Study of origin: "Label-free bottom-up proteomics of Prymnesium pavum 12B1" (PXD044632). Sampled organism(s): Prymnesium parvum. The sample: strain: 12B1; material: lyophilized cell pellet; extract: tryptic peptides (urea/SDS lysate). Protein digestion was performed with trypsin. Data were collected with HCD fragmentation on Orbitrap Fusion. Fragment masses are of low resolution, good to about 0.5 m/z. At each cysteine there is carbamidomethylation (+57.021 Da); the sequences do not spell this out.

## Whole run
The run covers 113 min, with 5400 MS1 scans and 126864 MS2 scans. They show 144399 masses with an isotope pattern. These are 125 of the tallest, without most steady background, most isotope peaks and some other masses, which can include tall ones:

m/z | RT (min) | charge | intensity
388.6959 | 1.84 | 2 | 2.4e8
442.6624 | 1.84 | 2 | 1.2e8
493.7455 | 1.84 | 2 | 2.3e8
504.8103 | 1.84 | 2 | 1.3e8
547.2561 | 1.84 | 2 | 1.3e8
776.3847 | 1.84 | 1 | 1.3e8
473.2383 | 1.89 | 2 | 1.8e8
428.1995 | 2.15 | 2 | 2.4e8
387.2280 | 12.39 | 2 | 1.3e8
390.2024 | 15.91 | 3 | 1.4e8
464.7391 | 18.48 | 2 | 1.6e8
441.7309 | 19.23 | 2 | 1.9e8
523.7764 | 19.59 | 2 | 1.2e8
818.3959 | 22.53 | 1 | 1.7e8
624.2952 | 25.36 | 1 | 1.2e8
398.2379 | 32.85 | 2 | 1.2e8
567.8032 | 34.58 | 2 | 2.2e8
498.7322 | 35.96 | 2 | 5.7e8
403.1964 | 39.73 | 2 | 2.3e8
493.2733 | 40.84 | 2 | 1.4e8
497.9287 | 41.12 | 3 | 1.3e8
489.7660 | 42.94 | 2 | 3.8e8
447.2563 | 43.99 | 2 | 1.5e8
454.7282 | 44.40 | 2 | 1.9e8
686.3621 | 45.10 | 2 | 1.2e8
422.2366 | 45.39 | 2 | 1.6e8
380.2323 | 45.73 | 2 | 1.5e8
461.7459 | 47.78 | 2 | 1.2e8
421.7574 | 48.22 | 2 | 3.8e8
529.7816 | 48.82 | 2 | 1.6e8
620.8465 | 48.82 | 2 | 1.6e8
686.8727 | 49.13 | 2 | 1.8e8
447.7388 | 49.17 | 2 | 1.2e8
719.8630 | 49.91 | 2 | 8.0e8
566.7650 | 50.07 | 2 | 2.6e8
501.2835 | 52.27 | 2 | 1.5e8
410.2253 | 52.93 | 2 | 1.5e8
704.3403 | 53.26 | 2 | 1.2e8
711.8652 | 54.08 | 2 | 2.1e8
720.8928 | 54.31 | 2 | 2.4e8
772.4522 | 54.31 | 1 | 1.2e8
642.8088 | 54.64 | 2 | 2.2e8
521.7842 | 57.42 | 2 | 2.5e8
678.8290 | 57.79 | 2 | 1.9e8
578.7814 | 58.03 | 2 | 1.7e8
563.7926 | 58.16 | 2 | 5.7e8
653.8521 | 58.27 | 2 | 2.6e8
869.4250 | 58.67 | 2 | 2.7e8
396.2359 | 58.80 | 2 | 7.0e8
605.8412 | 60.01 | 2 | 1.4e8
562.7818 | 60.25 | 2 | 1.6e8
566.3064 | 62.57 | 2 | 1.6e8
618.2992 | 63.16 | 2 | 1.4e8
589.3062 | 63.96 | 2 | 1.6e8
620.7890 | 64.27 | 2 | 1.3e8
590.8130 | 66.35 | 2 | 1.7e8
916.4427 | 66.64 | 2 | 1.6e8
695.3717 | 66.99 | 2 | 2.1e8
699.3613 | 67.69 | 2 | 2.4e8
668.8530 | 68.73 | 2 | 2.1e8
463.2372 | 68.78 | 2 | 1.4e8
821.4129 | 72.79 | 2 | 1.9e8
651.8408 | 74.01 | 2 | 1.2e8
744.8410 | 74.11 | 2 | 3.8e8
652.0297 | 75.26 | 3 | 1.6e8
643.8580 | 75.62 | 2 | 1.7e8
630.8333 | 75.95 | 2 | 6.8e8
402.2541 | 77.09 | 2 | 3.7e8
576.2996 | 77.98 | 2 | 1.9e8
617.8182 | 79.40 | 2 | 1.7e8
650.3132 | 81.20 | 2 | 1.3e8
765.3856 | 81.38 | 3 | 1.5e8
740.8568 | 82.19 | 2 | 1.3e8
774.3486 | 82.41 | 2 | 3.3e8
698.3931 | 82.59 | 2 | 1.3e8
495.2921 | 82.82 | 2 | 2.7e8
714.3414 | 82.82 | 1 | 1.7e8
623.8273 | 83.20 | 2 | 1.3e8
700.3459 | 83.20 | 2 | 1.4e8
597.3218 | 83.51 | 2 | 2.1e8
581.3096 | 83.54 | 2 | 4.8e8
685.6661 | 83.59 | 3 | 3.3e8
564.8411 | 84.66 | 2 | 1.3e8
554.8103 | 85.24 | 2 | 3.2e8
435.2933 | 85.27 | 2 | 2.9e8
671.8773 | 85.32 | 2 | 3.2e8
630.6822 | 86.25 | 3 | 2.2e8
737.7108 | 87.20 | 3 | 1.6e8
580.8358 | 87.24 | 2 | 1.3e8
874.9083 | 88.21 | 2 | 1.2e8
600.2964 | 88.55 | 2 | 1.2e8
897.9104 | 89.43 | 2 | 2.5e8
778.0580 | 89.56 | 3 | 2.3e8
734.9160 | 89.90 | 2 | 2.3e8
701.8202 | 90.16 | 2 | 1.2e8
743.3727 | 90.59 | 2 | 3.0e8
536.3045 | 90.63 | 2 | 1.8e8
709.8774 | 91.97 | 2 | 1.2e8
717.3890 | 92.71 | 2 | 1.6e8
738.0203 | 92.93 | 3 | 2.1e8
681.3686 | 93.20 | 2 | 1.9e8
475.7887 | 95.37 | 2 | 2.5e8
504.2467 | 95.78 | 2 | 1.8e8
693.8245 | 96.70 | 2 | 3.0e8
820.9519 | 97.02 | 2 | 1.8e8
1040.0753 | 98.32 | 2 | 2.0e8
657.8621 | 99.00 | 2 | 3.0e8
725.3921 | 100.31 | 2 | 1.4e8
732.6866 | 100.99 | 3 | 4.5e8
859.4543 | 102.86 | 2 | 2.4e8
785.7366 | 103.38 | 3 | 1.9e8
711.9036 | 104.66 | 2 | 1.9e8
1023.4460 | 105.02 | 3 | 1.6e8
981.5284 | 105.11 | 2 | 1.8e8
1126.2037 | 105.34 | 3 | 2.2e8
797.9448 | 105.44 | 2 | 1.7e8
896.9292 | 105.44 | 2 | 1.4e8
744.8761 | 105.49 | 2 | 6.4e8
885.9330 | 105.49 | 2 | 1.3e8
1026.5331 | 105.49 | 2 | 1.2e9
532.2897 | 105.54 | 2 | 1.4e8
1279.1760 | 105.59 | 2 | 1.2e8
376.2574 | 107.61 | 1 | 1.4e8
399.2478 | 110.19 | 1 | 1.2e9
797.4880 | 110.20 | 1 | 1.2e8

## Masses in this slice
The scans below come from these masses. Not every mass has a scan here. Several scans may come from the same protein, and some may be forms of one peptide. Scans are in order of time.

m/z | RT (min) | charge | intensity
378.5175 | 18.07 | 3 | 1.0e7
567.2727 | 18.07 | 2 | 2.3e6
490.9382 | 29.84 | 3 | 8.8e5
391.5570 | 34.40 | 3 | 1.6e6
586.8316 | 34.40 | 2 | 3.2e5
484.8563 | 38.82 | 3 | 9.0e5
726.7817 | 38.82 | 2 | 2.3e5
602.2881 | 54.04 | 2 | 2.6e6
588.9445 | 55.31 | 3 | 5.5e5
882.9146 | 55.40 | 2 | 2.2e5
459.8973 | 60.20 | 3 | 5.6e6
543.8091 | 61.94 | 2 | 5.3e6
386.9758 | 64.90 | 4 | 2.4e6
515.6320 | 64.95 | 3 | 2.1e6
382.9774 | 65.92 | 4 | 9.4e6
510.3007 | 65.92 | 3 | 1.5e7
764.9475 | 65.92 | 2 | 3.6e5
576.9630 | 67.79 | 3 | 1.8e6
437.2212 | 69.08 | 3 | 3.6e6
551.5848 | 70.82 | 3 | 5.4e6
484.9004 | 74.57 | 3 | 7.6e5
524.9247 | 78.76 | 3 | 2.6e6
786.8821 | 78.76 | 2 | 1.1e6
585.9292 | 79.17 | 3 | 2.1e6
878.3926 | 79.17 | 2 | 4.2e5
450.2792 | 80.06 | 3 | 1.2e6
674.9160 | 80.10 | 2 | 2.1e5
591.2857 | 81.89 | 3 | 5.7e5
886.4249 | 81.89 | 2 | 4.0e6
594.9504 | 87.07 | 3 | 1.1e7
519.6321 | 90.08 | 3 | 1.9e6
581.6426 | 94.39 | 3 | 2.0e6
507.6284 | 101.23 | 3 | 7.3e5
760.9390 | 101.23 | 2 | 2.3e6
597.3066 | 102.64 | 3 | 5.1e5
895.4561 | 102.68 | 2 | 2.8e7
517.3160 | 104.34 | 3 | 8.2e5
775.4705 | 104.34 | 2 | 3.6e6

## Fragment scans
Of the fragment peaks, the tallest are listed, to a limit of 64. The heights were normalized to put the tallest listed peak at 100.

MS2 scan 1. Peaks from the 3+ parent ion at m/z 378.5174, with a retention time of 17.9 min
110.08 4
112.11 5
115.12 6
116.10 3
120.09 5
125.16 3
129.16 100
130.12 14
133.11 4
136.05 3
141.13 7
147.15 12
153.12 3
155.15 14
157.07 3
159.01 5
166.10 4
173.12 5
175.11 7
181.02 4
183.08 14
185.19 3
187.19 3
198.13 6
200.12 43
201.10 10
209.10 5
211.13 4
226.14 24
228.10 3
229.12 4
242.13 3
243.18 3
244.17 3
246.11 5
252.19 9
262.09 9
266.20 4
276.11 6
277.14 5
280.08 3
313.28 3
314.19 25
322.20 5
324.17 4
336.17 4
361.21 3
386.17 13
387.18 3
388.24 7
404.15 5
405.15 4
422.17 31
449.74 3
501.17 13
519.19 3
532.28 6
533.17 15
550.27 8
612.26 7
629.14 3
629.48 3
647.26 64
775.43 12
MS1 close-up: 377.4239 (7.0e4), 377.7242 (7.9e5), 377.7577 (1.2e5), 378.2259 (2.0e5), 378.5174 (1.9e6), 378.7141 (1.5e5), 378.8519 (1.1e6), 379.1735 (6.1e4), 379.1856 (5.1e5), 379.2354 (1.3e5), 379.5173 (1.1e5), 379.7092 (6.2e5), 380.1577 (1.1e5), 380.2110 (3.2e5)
Peak identities: y1+ (147.15), y2+ (262.09), y3+ (422.17), y4+ (550.27), y5+ (647.26), y5++ (324.17), y6+ (775.43), y6++ (388.24), b2+ (246.11), y1-H2O+ (129.16), y3-H2O+ (404.15), b2-H2O+ (228.10), b2-NH3+ (229.12)
Sequences that fit:
* MNIKPQCDK (0.99)

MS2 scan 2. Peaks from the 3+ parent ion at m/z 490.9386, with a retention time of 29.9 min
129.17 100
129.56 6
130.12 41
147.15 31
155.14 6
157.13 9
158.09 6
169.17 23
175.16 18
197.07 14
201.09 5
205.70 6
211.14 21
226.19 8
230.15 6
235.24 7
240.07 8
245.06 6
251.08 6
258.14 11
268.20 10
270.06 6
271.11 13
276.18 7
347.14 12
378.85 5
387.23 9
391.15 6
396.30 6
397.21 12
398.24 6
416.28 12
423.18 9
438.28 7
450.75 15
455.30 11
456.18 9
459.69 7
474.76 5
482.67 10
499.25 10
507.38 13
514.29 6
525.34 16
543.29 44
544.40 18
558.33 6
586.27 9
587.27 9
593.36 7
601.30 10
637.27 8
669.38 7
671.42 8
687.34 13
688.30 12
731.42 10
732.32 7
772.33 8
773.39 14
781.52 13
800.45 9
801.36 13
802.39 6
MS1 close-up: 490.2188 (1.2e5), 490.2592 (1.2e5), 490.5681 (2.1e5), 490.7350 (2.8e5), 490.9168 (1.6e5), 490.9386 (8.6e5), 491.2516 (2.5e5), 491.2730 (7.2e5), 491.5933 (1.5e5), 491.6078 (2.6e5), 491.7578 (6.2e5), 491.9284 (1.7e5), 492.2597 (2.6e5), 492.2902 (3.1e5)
Peak identities: y1+ (147.15), y2+ (276.18), y3+ (347.14), y5+ (543.29), y6+ (671.42), y11++ (601.30), b2+ (271.11), b4+ (455.30), b5+ (586.27), b6+ (687.34), b7+ (800.45), y2-H2O+ (258.14), y5-H2O+ (525.34), a5+ (558.33), a1+ or y1-H2O+ (129.17), y5+ isotope (544.40)
Sequences that fit:
* RNPSMTLKPVAEK (0.99)

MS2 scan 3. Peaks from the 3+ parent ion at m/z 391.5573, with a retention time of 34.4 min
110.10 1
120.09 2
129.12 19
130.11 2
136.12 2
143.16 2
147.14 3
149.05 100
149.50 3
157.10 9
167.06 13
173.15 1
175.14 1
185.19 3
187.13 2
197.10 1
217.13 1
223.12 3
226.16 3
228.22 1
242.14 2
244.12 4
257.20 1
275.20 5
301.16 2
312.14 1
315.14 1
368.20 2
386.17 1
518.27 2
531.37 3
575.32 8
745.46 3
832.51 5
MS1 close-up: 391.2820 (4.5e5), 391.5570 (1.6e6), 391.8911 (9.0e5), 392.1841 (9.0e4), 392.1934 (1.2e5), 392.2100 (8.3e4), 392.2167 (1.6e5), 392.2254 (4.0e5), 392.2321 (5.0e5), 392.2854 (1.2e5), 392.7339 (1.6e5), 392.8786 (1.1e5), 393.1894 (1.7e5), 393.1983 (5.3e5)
Peak identities: y1+ (147.14), y2+ (275.20), y5+ (518.27), y6+ (575.32), y8+ (745.46), y9+ (832.51), b2+ (185.19), y1-H2O+ (129.12), b2-H2O+ (167.06), a2+ (157.10)
Sequences that fit:
* LAGVSGLGGADKK (0.99)

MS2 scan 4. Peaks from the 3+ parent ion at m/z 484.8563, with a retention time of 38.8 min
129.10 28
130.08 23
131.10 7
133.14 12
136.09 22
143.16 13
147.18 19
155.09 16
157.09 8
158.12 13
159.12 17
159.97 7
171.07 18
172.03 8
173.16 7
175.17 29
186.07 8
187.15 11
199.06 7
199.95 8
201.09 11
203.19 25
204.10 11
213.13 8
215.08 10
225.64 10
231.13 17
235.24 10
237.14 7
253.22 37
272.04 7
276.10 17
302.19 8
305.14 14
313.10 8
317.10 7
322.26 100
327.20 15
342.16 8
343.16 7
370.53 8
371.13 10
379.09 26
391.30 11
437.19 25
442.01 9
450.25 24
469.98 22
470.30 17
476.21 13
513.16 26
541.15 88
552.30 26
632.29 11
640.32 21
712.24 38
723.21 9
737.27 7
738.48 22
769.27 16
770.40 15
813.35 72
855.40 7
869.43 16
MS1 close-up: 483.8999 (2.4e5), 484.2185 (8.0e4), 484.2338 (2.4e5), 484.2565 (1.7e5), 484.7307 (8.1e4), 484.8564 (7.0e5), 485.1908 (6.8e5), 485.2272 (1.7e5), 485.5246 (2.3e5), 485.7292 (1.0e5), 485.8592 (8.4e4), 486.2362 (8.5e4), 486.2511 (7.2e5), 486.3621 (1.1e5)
Peak identities: y1+ (175.17), y2+ (322.26), y3+ (437.19), y4+ (552.30), y5+ (712.24), y6+ (813.35), b2+ (253.22), b4+ (470.30), b5+ (541.15), b6+ (640.32), b7++ (371.13), y1-H2O+ (157.09), y1-NH3+ (158.12)
Sequences that fit:
* HDGCAVTCDDFR (0.99)

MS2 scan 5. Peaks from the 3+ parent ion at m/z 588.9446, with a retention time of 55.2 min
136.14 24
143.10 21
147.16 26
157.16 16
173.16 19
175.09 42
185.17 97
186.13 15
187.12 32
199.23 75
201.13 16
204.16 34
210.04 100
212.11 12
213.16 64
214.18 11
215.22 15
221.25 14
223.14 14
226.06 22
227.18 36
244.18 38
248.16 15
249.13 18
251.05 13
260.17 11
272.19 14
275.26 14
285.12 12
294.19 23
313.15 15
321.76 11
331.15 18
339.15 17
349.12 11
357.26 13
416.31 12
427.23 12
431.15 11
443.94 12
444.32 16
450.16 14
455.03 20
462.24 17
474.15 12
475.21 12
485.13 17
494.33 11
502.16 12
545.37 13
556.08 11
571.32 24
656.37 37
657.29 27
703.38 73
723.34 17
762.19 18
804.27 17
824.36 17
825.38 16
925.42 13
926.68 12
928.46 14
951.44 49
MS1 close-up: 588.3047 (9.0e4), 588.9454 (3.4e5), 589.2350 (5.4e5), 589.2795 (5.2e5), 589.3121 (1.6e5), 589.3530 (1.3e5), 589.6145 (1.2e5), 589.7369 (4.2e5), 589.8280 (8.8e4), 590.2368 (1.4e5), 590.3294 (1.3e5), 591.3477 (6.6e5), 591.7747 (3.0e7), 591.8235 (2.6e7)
Peak identities: y1+ (147.16), y2+ (294.19), y3++ (212.11), y4+ (494.33), y6+ (723.34), y7+ (824.36), y8+ (925.42), b2+ (244.18), b3+ (331.15), b4+ (444.32), b6+ (656.37), b2-NH3+ (227.18), b3-H2O+ (313.15), b4-NH3+ (427.23), a4+ (416.31)
Sequences that fit:
* DKSLPDPSTTDNAEFK (0.99)

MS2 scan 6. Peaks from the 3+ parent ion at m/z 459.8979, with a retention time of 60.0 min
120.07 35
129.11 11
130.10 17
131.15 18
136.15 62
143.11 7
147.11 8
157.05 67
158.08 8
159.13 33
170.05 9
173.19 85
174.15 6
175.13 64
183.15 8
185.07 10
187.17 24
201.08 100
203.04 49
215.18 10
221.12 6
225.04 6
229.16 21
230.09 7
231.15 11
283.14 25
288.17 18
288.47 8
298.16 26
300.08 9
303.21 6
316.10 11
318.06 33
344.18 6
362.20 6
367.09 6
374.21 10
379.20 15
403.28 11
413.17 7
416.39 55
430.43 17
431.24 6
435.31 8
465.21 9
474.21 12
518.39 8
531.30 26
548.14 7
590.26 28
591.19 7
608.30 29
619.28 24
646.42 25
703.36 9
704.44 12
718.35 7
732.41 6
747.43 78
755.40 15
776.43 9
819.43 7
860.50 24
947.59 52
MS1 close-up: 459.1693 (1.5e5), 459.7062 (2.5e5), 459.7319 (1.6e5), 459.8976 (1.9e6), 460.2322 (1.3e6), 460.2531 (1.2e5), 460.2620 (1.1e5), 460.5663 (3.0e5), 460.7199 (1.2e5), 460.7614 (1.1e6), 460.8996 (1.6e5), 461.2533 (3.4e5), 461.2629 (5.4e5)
Peak identities: y1+ (147.11), y2+ (303.21), y3+ (416.39), y4+ (531.30), y5+ (646.42), y6+ (747.43), y6++ (374.21), y7+ (860.50), y8+ (947.59), y8++ (474.21), b2+ (203.04), b3+ (318.06), b6++ (316.10), b7+ (732.41), y1-H2O+ (129.11), y1-NH3+ (130.10), b2-H2O+ (185.07), b3-H2O+ (300.08), b4-H2O+ (413.17), a2+ (175.13)
Sequences that fit:
* SDDISLTDDLRK (0.99)

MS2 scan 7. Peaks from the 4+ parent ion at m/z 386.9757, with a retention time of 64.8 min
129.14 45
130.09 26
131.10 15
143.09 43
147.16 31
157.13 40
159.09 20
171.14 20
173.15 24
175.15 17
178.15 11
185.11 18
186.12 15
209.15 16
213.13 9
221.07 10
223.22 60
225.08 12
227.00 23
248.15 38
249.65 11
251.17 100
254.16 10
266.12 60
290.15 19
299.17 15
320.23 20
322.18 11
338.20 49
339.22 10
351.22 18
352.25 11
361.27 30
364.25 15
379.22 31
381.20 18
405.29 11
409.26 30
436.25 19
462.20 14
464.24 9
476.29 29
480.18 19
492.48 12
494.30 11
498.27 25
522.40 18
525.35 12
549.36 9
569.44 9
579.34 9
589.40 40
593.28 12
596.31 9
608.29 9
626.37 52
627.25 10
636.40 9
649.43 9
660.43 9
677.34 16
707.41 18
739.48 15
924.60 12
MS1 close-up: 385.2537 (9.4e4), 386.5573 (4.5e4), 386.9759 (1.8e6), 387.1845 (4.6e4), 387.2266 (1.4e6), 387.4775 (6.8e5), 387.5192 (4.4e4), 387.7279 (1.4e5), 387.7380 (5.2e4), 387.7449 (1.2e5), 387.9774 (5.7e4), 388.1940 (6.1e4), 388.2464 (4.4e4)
Peak identities: y1+ (147.16), y2+ (248.15), y3+ (361.27), y4+ (498.27), y4++ (249.65), y5+ (569.44), y6+ (626.37), y7+ (739.48), y9+ (924.60), b2+ (171.14), b13++ (649.43), y1-H2O+ (129.14), b7-H2O+ (660.43), a2+ (143.09), y6+ isotope (627.25)
Sequences that fit:
* VASLHLGQLGAHLTK (0.99)

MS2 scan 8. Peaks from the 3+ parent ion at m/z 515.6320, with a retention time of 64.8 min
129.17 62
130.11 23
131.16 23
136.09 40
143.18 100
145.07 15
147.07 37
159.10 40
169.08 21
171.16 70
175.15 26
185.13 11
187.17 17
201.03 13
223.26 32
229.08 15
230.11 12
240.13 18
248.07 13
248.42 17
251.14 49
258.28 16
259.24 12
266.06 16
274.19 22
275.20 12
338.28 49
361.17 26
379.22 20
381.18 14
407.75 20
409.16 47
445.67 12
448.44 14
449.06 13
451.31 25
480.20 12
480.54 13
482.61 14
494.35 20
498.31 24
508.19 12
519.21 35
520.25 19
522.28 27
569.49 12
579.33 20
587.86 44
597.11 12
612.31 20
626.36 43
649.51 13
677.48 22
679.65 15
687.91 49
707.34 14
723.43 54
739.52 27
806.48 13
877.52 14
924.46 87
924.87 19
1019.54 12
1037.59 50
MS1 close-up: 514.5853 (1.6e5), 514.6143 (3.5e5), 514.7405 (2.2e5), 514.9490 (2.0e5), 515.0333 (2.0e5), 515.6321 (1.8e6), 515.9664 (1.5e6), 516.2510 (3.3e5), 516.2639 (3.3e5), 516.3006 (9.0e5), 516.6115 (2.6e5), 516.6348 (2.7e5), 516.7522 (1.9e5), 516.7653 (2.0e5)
Same neutral mass as scan 7, in a different charge state and at about the same time. The peaks in common include scan 7's b13++, y1+, y2+, y3+, y4+, y6+, y7+ and y9+.
Peak identities: y1+ (147.07), y2+ (248.07), y3+ (361.17), y4+ (498.31), y6+ (626.36), y7+ (739.52), y9+ (924.46), y10+ (1037.59), y10++ (519.21), y11++ (587.86), y13++ (687.91), y14++ (723.43), b2+ (171.16), b3+ (258.28), b5+ (508.19), b8+ (806.48), b13++ (649.51), y1-H2O+ (129.17), b3-H2O+ (240.13), b9-H2O++ (451.31), a2+ (143.18), y10-H2O+ or a11+ (1019.54)
Sequences that fit:
* VASLHLGQLGAHLTK (0.99)

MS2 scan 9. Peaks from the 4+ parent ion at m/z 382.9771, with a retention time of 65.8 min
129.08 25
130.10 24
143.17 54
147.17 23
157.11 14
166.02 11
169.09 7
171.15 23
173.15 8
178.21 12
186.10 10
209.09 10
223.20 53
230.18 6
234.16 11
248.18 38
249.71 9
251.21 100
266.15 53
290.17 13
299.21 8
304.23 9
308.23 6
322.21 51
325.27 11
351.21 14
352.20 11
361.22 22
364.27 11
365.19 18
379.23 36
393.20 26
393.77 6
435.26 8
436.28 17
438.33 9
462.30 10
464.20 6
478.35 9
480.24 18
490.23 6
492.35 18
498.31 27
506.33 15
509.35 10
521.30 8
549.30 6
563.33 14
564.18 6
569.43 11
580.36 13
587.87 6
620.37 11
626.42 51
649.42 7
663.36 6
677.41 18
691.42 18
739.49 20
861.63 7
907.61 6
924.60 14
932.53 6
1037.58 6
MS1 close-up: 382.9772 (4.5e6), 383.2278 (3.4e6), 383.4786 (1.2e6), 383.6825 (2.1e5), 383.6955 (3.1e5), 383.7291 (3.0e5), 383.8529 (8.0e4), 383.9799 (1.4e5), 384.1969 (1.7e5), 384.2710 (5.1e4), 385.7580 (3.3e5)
Peak identities: y1+ (147.17), y2+ (248.18), y3+ (361.22), y4+ (498.31), y4++ (249.71), y5+ (569.43), y6+ (626.42), y7+ (739.49), y8+++ (290.17), y9+ (924.60), y10+ (1037.58), y11++ (587.87), b2+ (171.15), b5+ (492.35), y2-H2O+ (230.18), y9-NH3+ (907.61), a2+ (143.17)
Sequences that fit:
* VAALHLGQLGAHLTK (0.99)

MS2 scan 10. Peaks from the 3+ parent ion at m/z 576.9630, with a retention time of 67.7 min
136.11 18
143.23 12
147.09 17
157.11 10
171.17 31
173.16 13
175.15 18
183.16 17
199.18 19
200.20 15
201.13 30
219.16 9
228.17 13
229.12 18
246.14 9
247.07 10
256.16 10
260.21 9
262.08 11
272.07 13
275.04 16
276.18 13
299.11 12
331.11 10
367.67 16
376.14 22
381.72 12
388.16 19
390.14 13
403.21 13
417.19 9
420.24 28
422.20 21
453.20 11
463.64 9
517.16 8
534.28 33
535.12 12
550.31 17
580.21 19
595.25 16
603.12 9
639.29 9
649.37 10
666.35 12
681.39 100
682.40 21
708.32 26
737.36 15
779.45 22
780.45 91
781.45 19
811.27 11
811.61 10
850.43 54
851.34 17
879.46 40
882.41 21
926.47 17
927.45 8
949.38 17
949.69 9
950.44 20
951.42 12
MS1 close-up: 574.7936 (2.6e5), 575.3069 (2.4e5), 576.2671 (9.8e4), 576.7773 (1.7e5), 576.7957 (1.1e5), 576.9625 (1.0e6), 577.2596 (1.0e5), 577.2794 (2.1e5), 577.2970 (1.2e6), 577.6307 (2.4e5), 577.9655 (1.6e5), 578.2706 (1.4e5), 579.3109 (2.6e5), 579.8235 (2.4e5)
Peak identities: y1+ (147.09), y2+ (260.21), y3+ (420.24), y4+ (534.28), y5+ (681.39), y6+ (780.45), y7+ (879.46), y8+ (950.44), y11++ (639.29), b2+ (228.17), b5+ (580.21), b6+ (708.32), b7+ (779.45), b7++ (390.14), b8+ (850.43), y3-NH3+ (403.21), y4+ isotope (535.12), y5+ isotope (682.40), y6+ isotope (781.45), b8+ isotope (851.34), y8+ isotope (951.42)
Sequences that fit:
* LNSHQQAAVVFNCLK (0.99)

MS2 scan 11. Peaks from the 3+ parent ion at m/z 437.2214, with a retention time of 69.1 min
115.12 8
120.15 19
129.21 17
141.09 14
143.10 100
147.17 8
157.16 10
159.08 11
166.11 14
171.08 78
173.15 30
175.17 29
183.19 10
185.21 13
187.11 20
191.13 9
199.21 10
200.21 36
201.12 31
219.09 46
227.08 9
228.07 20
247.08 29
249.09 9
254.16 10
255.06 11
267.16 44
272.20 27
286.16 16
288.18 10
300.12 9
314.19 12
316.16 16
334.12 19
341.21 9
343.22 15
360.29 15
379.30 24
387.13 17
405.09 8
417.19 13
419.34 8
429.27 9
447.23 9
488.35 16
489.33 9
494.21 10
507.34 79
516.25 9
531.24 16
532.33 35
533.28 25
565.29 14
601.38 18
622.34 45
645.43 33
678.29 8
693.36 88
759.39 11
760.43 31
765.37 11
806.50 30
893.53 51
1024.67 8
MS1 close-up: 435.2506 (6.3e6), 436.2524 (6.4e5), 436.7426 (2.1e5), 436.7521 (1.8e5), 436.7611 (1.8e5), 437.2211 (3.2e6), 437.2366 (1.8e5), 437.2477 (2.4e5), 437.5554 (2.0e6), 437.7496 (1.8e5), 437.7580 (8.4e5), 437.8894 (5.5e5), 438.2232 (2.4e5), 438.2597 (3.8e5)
Peak identities: y1+ (147.17), y3+ (360.29), y4+ (507.34), y4++ (254.16), y5+ (622.34), y6+ (693.36), y7+ (806.50), y8+ (893.53), y8++ (447.23), y9+ (1024.67), b2+ (171.08), b3+ (286.16), b4+ (417.19), y3-NH3+ (343.22), b6-H2O++ (300.12), a2+ (143.10), imm. F (120.15)
Sequences that fit:
* VADMSLADFGRK (0.99)

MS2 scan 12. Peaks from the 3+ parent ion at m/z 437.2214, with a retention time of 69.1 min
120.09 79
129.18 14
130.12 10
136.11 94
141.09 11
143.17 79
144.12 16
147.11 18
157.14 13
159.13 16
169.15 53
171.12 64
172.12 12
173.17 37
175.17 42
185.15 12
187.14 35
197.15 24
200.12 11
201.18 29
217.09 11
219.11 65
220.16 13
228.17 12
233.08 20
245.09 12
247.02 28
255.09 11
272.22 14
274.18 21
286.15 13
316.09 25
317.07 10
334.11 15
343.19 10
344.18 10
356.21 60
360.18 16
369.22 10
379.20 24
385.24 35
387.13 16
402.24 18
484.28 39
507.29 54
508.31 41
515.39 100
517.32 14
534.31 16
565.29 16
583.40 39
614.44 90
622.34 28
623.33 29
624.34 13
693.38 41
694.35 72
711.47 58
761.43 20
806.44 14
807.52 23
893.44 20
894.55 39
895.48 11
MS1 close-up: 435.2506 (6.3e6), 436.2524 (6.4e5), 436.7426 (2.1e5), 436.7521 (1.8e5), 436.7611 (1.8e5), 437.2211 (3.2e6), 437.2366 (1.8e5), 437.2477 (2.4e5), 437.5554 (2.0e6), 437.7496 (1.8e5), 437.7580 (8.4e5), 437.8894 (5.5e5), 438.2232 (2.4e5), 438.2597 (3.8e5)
The same precursor as scan 11 and at about the same time. The peaks in common include scan 11's b3+, y1+, y3+, y4+, y5+, y6+, y7+ and y8+.
Peak identities: y1+ (147.11), y3+ (360.18), y4+ (507.29), y5+ (622.34), y6+ (693.38), y7+ (806.44), y8+ (893.44), b2+ (171.12), b3+ (286.15), b8++ (402.24), y1-H2O+ (129.18), y3-NH3+ (343.19), a2+ (143.17), imm. F (120.09)
Sequences that fit:
* VADMSLADFGRK (0.99)

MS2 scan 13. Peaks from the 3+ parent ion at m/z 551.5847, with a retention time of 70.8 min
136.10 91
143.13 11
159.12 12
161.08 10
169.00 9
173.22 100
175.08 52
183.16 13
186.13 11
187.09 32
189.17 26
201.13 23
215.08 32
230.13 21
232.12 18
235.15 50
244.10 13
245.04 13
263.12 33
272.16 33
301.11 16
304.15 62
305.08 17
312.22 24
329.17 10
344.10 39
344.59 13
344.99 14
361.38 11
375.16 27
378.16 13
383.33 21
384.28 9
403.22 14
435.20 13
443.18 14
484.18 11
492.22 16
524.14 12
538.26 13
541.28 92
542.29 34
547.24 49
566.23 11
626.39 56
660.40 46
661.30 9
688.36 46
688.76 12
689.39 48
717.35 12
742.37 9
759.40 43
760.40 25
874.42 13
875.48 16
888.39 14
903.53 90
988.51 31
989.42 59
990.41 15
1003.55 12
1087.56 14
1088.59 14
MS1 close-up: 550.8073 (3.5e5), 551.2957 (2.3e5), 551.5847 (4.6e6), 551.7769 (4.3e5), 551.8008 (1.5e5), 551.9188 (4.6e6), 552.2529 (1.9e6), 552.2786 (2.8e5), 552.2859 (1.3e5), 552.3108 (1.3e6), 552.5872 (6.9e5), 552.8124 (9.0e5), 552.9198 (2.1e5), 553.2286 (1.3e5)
Peak identities: y1+ (175.08), y2+ (312.22), y3+ (383.33), y4+ (484.18), y5+ (541.28), y6+ (688.36), y7+ (759.40), y8+ (874.42), y9+ (988.51), y10+ (1087.56), b2+ (189.17), b3+ (304.15), b4+ (403.22), b5+ (566.23), y7-NH3+ (742.37), a2+ (161.08), a4+ (375.16), a5+ (538.26), imm. Y (136.10), y5+ isotope (542.29), y7+ isotope (760.40)
Sequences that fit:
* MGDVYVNDAFGTAHR (0.99)

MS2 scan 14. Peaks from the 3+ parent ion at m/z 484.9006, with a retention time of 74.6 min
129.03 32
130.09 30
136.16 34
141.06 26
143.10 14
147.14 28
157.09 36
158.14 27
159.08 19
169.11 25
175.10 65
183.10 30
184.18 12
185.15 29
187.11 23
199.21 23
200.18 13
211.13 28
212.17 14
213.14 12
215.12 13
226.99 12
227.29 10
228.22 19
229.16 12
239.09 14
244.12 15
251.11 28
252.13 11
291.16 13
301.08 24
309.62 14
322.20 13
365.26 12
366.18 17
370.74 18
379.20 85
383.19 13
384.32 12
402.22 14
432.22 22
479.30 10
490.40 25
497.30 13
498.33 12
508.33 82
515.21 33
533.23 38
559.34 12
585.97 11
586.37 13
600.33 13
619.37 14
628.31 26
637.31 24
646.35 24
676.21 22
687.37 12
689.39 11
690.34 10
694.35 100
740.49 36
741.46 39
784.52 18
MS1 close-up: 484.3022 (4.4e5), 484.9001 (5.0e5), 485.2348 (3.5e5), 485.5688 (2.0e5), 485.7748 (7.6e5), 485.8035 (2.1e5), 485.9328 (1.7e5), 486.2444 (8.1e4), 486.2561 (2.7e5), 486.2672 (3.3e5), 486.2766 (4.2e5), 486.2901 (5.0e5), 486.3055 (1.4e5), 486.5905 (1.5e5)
Peak identities: y1+ (175.10), y2+ (322.20), y3+ (379.20), y4+ (508.33), y5+ (637.31), y6+ (694.35), b3+ (432.22), b4+ (533.23), b5+ (646.35), y1-H2O+ (157.09), b4-H2O+ (515.21), b5-H2O+ (628.31), imm. Y (136.16)
Sequences that fit:
* MYHTLLGEEGFR (0.99)

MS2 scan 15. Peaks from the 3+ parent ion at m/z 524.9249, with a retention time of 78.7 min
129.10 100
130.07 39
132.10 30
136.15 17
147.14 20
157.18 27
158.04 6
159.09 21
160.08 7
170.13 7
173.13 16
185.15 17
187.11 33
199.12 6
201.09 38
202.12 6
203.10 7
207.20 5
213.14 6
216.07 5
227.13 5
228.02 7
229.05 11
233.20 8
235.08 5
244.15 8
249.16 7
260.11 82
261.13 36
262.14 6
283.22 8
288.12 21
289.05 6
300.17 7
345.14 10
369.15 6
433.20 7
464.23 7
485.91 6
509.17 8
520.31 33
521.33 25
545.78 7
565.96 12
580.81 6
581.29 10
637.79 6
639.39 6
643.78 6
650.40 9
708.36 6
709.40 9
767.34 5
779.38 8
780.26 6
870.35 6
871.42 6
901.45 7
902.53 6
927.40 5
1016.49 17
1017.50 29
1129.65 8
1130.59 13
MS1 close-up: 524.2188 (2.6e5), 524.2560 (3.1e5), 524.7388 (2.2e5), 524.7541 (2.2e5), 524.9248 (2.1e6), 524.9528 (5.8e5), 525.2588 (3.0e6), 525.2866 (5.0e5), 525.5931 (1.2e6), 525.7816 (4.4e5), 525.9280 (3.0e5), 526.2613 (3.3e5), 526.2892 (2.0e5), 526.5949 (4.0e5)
Peak identities: y1+ (147.14), y4+ (520.31), y7+ (901.45), y8+ (1016.49), y8++ (509.17), y9+ (1129.65), b2+ (288.12), b3+ (345.14), b3++ (173.13), y1-H2O+ (129.10), y5-H2O+ (639.39), y2+ or a2+ (260.11), imm. Y (136.15), imm. W (159.09)
Sequences that fit:
* TWGVIDDEHPYIK (0.99)

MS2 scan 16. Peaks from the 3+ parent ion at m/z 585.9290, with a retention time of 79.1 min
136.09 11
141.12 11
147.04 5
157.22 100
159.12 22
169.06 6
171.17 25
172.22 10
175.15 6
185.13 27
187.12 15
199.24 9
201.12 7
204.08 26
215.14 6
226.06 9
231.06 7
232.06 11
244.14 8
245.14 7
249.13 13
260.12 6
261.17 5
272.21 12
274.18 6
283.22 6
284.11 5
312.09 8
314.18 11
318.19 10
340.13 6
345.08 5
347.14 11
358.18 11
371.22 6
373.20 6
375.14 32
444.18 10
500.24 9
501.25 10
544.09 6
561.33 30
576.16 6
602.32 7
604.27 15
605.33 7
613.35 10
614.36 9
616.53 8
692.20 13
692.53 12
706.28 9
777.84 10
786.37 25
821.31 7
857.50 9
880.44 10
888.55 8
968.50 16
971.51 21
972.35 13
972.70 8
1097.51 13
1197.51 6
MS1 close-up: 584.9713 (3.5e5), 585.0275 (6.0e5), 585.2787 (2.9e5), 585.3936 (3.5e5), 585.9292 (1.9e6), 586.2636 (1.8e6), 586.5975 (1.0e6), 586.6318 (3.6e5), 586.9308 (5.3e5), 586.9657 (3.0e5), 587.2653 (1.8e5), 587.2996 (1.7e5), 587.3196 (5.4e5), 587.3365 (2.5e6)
Peak identities: y1+ (147.04), y2+ (204.08), y3+ (318.19), y4+ (375.14), y5+ (561.33), y6+ (692.20), y7+ (821.31), y8+ (968.50), y9+ (1097.51), y10++ (613.35), y12++ (706.28), y13++ (786.37), b2+ (185.13), b3+ (345.08), y2-NH3+ (187.12), y4-NH3+ (358.18), a2+ (157.22), imm. W (159.12)
Sequences that fit:
* AICADKEFEMWGNGK (0.99)

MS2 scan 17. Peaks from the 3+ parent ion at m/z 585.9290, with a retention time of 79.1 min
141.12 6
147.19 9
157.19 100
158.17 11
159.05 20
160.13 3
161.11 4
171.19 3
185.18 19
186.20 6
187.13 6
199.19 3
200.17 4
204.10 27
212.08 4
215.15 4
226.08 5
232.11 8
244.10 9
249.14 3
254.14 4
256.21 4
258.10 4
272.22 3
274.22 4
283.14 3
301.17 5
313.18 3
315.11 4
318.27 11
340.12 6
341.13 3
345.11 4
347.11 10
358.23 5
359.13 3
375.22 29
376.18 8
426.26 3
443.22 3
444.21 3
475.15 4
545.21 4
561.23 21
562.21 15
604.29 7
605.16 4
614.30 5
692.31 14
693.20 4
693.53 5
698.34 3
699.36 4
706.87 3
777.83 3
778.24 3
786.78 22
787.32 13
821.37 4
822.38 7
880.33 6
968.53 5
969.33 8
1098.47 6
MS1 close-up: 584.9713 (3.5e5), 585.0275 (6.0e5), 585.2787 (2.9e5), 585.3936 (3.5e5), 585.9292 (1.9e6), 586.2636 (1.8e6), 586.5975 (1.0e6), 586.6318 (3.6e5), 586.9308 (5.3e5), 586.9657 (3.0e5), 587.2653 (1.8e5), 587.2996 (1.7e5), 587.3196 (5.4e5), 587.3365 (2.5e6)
The same precursor as scan 16 and at about the same time. Shared peaks include that scan's y2+, y3+, y4+, y5+, y6+, y7+, y8+ and y13++.
Peak identities: y1+ (147.19), y2+ (204.10), y3+ (318.27), y4+ (375.22), y5+ (561.23), y6+ (692.31), y6++ (347.11), y7+ (821.37), y8+ (968.53), y13++ (786.78), b2+ (185.18), b3+ (345.11), y2-NH3+ (187.13), y3-NH3+ (301.17), y4-NH3+ (358.23), a2+ (157.19), imm. W (159.05), y4+ isotope (376.18), y6+ isotope (693.20)
Sequences that fit:
* AICADKEFEMWGNGK (0.99)

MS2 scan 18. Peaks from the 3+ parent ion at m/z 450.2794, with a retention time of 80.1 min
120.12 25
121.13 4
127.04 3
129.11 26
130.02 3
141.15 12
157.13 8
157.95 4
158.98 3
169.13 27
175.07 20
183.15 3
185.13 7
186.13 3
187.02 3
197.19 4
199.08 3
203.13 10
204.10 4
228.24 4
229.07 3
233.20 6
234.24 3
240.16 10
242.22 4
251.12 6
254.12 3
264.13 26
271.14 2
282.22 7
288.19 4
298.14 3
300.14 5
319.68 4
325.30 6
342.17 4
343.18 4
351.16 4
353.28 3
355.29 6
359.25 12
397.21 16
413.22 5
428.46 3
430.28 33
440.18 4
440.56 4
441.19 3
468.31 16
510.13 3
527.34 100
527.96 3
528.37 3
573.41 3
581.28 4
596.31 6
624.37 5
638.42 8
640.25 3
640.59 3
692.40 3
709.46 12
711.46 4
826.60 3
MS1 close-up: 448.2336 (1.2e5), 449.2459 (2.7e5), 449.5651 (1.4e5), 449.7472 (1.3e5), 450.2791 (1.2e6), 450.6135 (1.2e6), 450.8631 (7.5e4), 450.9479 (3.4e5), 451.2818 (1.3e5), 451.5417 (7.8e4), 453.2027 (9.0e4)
Peak identities: y1+ (175.07), y2+ (288.19), y3+ (359.25), y4+ (430.28), y5+ (527.34), y5++ (264.13), y7+ (711.46), b2+ (242.22), b6+ (638.42), b6++ (319.68), b7+ (709.46), b7++ (355.29), y1-H2O+ (157.13), y2-NH3+ (271.14)
Sequences that fit:
* LKPAIDALPAALR (0.99)

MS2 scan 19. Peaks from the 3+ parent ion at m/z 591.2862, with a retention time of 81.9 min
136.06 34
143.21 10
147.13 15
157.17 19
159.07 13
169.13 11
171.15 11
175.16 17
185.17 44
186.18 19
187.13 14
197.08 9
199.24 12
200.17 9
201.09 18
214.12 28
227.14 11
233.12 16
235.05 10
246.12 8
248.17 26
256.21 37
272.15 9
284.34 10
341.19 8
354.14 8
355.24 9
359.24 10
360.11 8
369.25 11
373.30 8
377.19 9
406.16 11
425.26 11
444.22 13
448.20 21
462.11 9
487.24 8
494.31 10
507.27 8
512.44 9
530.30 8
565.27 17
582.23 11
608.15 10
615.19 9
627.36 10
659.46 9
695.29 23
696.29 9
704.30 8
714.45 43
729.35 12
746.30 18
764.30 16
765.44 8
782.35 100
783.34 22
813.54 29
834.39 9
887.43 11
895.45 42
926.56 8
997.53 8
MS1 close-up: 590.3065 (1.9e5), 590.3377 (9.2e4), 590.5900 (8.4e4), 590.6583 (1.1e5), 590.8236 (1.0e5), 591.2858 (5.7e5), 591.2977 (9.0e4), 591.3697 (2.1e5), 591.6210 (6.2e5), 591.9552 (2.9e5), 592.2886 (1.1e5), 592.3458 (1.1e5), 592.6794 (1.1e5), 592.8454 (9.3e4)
Peak identities: y1+ (147.13), y2+ (248.17), y3+ (377.19), y4+ (448.20), y5+ (608.15), y6+ (695.29), y7+ (782.35), y8+ (895.45), b2+ (214.12), b16++ (813.54), y3-H2O+ (359.24), b2-NH3+ (197.08), b4-H2O+ (354.14), b5-H2O+ (425.26), b11-H2O++ (530.30), b8+ or y7-H2O+ (764.30), imm. Y (136.06), y6+ isotope (696.29), y7+ isotope (783.34)
Sequences that fit:
* VNASAYSALISSCAETK (0.99)

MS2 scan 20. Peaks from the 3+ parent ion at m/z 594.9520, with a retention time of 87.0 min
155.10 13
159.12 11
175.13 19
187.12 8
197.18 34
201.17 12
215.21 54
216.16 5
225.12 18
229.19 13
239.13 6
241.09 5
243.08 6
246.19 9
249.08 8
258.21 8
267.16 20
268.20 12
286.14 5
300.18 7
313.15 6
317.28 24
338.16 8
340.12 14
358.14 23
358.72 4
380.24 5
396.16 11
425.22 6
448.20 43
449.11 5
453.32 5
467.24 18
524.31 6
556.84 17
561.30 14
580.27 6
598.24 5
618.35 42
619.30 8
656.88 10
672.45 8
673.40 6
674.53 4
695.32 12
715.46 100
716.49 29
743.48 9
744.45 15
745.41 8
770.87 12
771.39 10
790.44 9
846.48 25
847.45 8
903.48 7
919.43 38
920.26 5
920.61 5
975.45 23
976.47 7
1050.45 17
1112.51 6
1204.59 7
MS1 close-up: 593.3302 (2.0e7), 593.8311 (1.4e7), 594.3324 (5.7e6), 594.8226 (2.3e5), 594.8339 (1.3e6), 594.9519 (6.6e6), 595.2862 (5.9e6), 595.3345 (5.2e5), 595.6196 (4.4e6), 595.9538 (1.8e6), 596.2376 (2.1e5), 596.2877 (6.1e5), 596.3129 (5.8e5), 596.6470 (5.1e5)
Peak identities: y1+ (175.13), y2+ (246.19), y3+ (317.28), y3++ (159.12), y4+ (448.20), y5+ (561.30), y6+ (618.35), y7+ (715.46), y8+ (846.48), y9+ (975.45), y10+ (1112.51), y10++ (556.84), y12++ (656.88), y14++ (770.87), b2+ (243.08), b3+ (358.14), y2-NH3+ (229.19), y3-NH3+ (300.18), b2-H2O+ (225.12), b3-H2O+ (340.12), b4-H2O+ (453.32), b5-H2O+ (524.31), b7-H2O+ (790.44), b8-H2O+ (919.43), b9-H2O+ (1050.45), b11-H2O+ (1204.59), a2+ (215.21), y4+ isotope (449.11), y6+ isotope (619.30), y7+ isotope (716.49), y8+ isotope (847.45), b8-H2O+ isotope (920.26), y9+ isotope (976.47)
Sequences that fit:
* ELDLAEHEMPGLMAAR (0.99)

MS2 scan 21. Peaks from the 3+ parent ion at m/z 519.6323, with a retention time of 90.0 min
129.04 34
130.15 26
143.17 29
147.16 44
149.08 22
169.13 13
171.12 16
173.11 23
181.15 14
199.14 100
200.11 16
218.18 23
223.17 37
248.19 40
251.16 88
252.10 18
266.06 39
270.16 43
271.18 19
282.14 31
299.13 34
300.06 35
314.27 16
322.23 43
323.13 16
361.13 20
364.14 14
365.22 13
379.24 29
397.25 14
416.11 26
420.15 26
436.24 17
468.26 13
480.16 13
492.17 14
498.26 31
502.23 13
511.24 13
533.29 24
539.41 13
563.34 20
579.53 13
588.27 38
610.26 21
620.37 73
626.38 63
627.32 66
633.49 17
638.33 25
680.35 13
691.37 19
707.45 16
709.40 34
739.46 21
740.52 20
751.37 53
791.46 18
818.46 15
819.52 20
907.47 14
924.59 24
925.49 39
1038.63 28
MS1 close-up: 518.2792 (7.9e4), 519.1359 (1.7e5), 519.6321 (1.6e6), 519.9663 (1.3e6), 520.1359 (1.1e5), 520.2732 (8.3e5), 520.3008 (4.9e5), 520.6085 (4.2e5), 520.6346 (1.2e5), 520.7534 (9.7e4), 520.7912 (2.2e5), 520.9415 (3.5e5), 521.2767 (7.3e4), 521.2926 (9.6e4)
Compared with scan 9, this peptide measures about 28.00 Da heavier. Shared peaks include scan 9's y1+, y2+, y4+, y6+, y7+, y9+ and y11++. Shifted by that mass: scan 9's b2+ to 199.14.
Peak identities: y1+ (147.16), y2+ (248.19), y4+ (498.26), y6+ (626.38), y7+ (739.46), y9+ (924.59), y11++ (588.27), b2+ (199.14), b3+ (270.16), b6+ (633.49), b8+ (818.46), y1-H2O+ (129.04), b5-H2O+ (502.23), a2+ (171.12), b2-H2O+ or y3++ (181.15)
Sequences that fit:
* [Formyl]-VAALHLGQLGAHLTK (0.85)

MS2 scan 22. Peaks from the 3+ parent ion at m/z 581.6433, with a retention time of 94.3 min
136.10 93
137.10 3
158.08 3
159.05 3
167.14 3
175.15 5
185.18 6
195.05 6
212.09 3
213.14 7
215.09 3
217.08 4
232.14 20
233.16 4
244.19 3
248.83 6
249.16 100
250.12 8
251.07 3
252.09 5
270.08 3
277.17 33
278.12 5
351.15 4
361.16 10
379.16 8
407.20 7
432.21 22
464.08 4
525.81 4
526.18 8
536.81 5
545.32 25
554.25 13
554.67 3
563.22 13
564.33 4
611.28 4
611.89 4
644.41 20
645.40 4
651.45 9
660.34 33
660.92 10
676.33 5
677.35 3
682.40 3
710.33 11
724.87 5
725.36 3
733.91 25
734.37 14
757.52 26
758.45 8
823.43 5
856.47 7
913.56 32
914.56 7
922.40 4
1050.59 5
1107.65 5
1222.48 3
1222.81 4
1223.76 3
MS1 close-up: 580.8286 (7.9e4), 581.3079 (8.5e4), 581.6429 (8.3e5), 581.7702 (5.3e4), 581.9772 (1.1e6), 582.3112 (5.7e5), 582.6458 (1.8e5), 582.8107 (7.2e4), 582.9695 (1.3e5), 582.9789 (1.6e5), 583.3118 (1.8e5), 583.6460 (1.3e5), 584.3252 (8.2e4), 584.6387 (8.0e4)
Peak identities: y1+ (175.15), y2+ (232.14), y3+ (361.16), y4+ (432.21), y5+ (545.32), y6+ (644.41), y7+ (757.52), y8+ (856.47), y9+ (913.56), y10+ (1050.59), y10++ (525.81), y11+ (1107.65), y11++ (554.25), y12++ (611.89), y13++ (660.34), y14++ (733.91), b2+ (277.17), y1-NH3+ (158.08), y2-NH3+ (215.09), y13-H2O++ (651.45), a2+ (249.16), imm. Y (136.10), y6+ isotope (645.40), y7+ isotope (758.45), y9+ isotope (914.56)
Sequences that fit:
* YIFPDGHGVIVLAEGR (0.99)

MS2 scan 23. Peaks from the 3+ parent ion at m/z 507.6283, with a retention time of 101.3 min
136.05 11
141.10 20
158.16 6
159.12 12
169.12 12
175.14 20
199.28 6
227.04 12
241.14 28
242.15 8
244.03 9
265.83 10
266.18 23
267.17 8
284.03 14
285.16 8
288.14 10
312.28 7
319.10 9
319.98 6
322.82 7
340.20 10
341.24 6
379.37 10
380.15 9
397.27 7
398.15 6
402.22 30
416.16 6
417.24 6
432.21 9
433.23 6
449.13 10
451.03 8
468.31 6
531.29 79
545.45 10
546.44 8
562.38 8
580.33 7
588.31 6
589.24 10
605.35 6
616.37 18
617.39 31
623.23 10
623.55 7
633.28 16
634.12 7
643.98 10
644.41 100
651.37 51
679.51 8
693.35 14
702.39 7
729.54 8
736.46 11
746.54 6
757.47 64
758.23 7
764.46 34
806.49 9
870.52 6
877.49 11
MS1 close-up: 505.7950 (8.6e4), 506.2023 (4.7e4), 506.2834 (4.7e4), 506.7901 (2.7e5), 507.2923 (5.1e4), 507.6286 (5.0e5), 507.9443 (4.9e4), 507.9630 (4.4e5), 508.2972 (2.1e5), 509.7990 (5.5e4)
Peak identities: y1+ (175.14), y2+ (288.14), y3+ (402.22), y4+ (531.29), y5+ (644.41), y5++ (322.82), y6+ (757.47), y6++ (379.37), y7+ (870.52), b2+ (169.12), b3+ (266.18), b7+ (651.37), b8+ (764.46), b9+ (877.49), b12++ (617.39), y1-NH3+ (158.16), a2+ (141.10)
Sequences that fit:
* APPQGSIILLENLR (0.99)

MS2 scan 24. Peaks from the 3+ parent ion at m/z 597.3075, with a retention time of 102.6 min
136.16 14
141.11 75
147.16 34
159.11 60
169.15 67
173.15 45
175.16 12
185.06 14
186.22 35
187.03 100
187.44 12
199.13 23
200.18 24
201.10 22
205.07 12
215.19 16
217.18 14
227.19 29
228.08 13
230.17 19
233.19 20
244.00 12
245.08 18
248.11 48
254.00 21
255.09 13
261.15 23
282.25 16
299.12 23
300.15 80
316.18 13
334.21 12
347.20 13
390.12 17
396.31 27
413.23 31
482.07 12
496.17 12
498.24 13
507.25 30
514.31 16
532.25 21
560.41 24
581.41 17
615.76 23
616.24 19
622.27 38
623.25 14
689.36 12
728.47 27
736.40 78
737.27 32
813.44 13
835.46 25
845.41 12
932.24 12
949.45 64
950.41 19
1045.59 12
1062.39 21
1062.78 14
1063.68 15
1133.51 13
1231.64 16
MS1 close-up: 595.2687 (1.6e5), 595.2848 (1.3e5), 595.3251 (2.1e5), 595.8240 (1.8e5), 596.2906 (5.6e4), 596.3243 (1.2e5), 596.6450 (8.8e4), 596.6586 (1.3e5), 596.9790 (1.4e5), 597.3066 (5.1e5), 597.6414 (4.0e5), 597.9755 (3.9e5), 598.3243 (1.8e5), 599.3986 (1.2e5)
Peak identities: y1+ (147.16), y2+ (248.11), y3+ (347.20), y4+ (507.25), y5+ (622.27), y6+ (736.40), y7+ (835.46), y8+ (949.45), y9+ (1062.39), y10+ (1133.51), y11++ (615.76), y12++ (689.36), b2+ (187.03), b3+ (300.15), b4+ (413.23), b5+ (560.41), b7+ (728.47), y2-H2O+ (230.17), b2-H2O+ (169.15), a2+ (159.11), y9++ or a5+ (532.25), b15-H2O++ or a8+ (813.44), y5+ isotope (623.25), y6+ isotope (737.27), y8+ isotope (950.41)
Sequences that fit:
* GELLFPAINVNDCVTK (0.99)

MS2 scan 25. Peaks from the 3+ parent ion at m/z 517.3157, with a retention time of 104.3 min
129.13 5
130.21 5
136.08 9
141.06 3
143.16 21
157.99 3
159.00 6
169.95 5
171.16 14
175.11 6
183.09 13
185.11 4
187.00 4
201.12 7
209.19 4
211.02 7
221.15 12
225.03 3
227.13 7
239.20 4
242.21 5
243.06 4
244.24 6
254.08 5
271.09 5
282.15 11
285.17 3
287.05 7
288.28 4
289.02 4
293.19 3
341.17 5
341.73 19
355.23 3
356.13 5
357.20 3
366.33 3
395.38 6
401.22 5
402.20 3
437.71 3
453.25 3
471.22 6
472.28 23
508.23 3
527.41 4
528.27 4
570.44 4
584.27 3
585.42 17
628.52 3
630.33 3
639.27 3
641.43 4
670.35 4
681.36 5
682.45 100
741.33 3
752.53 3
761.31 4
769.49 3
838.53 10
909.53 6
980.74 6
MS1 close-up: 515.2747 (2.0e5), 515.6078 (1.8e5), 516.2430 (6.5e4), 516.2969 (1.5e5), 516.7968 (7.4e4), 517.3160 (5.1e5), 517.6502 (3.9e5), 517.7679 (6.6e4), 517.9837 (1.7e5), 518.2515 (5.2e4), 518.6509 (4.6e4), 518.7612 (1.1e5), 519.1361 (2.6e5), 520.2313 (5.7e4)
Peak identities: y1+ (175.11), y3+ (401.22), y4+ (472.28), y5+ (585.42), y6+ (682.45), y6++ (341.73), y8+ (838.53), y9+ (909.53), y10+ (980.74), b2+ (171.16), b3+ (242.21), b4+ (355.23), b6+ (570.44), b7+ (641.43), b9+ (769.49), a2+ (143.16)
Sequences that fit:
* AVALTNAAGVPLAILR (0.99)

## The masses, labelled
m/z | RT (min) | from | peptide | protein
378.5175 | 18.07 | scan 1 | MNIKPQCDK | a variant or close relative of Multifunctional fusion protein (A0AB34JV15)
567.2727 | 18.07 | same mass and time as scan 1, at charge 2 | MNIKPQCDK | a variant or close relative of Multifunctional fusion protein (A0AB34JV15)
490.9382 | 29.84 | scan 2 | RNPSMTLKPVAEK | Multifunctional fusion protein (A0AB34JV15)
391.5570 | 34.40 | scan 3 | LAGVSGLGGADKK | Uncharacterized protein (A0AB34J0Z0)
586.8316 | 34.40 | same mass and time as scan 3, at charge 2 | LAGVSGLGGADKK | Uncharacterized protein (A0AB34J0Z0)
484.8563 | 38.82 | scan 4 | HDGCAVTCDDFR | Aminopeptidase N (A0AB34IX24)
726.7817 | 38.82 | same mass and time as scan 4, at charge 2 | HDGCAVTCDDFR | Aminopeptidase N (A0AB34IX24)
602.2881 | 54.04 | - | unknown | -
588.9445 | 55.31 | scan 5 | DKSLPDPSTTDNAEFK | a variant or close relative of Multifunctional fusion protein (A0AB34JV15)
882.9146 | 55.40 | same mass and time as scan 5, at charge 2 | DKSLPDPSTTDNAEFK | a variant or close relative of Multifunctional fusion protein (A0AB34JV15)
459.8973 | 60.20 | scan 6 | SDDISLTDDLRK | PROP1-like PPR domain-containing protein (A0AB34I7K7)
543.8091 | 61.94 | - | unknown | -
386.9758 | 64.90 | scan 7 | VASLHLGQLGAHLTK | a variant or close relative of Multifunctional fusion protein (A0AB34JV15)
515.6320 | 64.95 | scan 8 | VASLHLGQLGAHLTK | a variant or close relative of Multifunctional fusion protein (A0AB34JV15)
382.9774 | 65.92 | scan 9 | VAALHLGQLGAHLTK | Multifunctional fusion protein (A0AB34JV15)
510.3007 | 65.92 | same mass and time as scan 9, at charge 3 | VAALHLGQLGAHLTK | Multifunctional fusion protein (A0AB34JV15)
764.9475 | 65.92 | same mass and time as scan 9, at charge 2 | VAALHLGQLGAHLTK | Multifunctional fusion protein (A0AB34JV15)
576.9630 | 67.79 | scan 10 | LNSHQQAAVVFNCLK | PROP1-like PPR domain-containing protein (A0AB34I7K7)
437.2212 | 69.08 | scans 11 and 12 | VADMSLADFGRK | Multifunctional fusion protein (A0AB34JV15)
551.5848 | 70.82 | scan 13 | MGDVYVNDAFGTAHR | Multifunctional fusion protein (A0AB34JV15)
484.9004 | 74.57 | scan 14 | MYHTLLGEEGFR | Aminopeptidase N (A0AB34IX24)
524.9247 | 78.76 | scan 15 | TWGVIDDEHPYIK | Inorganic diphosphatase (A0AB34JZM8)
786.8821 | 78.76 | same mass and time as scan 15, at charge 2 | TWGVIDDEHPYIK | Inorganic diphosphatase (A0AB34JZM8)
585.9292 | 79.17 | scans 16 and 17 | AICADKEFEMWGNGK | NAD-dependent epimerase/dehydratase domain-containing protein (A0AB34J5H8)
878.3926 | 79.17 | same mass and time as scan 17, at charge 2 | AICADKEFEMWGNGK | NAD-dependent epimerase/dehydratase domain-containing protein (A0AB34J5H8)
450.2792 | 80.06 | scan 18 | LKPAIDALPAALR | PH domain-containing protein (A0AB34IPL7)
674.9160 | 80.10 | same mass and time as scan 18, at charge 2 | LKPAIDALPAALR | PH domain-containing protein (A0AB34IPL7)
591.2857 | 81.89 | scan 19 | VNASAYSALISSCAETK | PROP1-like PPR domain-containing protein (A0AB34I7K7)
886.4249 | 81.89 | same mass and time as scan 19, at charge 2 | VNASAYSALISSCAETK | PROP1-like PPR domain-containing protein (A0AB34I7K7)
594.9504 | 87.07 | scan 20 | ELDLAEHEMPGLMAAR | Multifunctional fusion protein (A0AB34JV15)
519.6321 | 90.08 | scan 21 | [Formyl]-VAALHLGQLGAHLTK | Multifunctional fusion protein (A0AB34JV15)
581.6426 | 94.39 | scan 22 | YIFPDGHGVIVLAEGR | Multifunctional fusion protein (A0AB34JV15)
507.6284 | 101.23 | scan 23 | APPQGSIILLENLR | Multifunctional fusion protein (A0AB34JV15)
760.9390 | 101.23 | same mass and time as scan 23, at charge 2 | APPQGSIILLENLR | Multifunctional fusion protein (A0AB34JV15)
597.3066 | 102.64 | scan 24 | GELLFPAINVNDCVTK | Multifunctional fusion protein (A0AB34JV15)
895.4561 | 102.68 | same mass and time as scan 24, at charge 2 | GELLFPAINVNDCVTK | Multifunctional fusion protein (A0AB34JV15)
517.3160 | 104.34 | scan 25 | AVALTNAAGVPLAILR | Inorganic diphosphatase (A0AB34JZM8)
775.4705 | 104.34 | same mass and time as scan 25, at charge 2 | AVALTNAAGVPLAILR | Inorganic diphosphatase (A0AB34JZM8)

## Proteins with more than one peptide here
- Scans 1, 2, 5, 7, 8, 9, 11, 12, 13, 20, 21, 22, 23 and 24: 11 peptides of Multifunctional fusion protein (AB1Y20_019795, A0AB34JV15) or of its close relatives.
- Scans 4 and 14: 2 peptides of Aminopeptidase N (AB1Y20_007280, A0AB34IX24). These scans cover residues 425-436 and 446-457 of its 907 residues.
- Scans 6, 10 and 19: 3 peptides of PROP1-like PPR domain-containing protein (AB1Y20_016988, A0AB34I7K7). These scans cover residues 191-207, 337-348 and 384-398 of its 612 residues.
- Scans 15 and 25: 2 peptides of Inorganic diphosphatase (AB1Y20_015178, A0AB34JZM8). These scans cover residues 479-494 and 510-522 of its 1053 residues.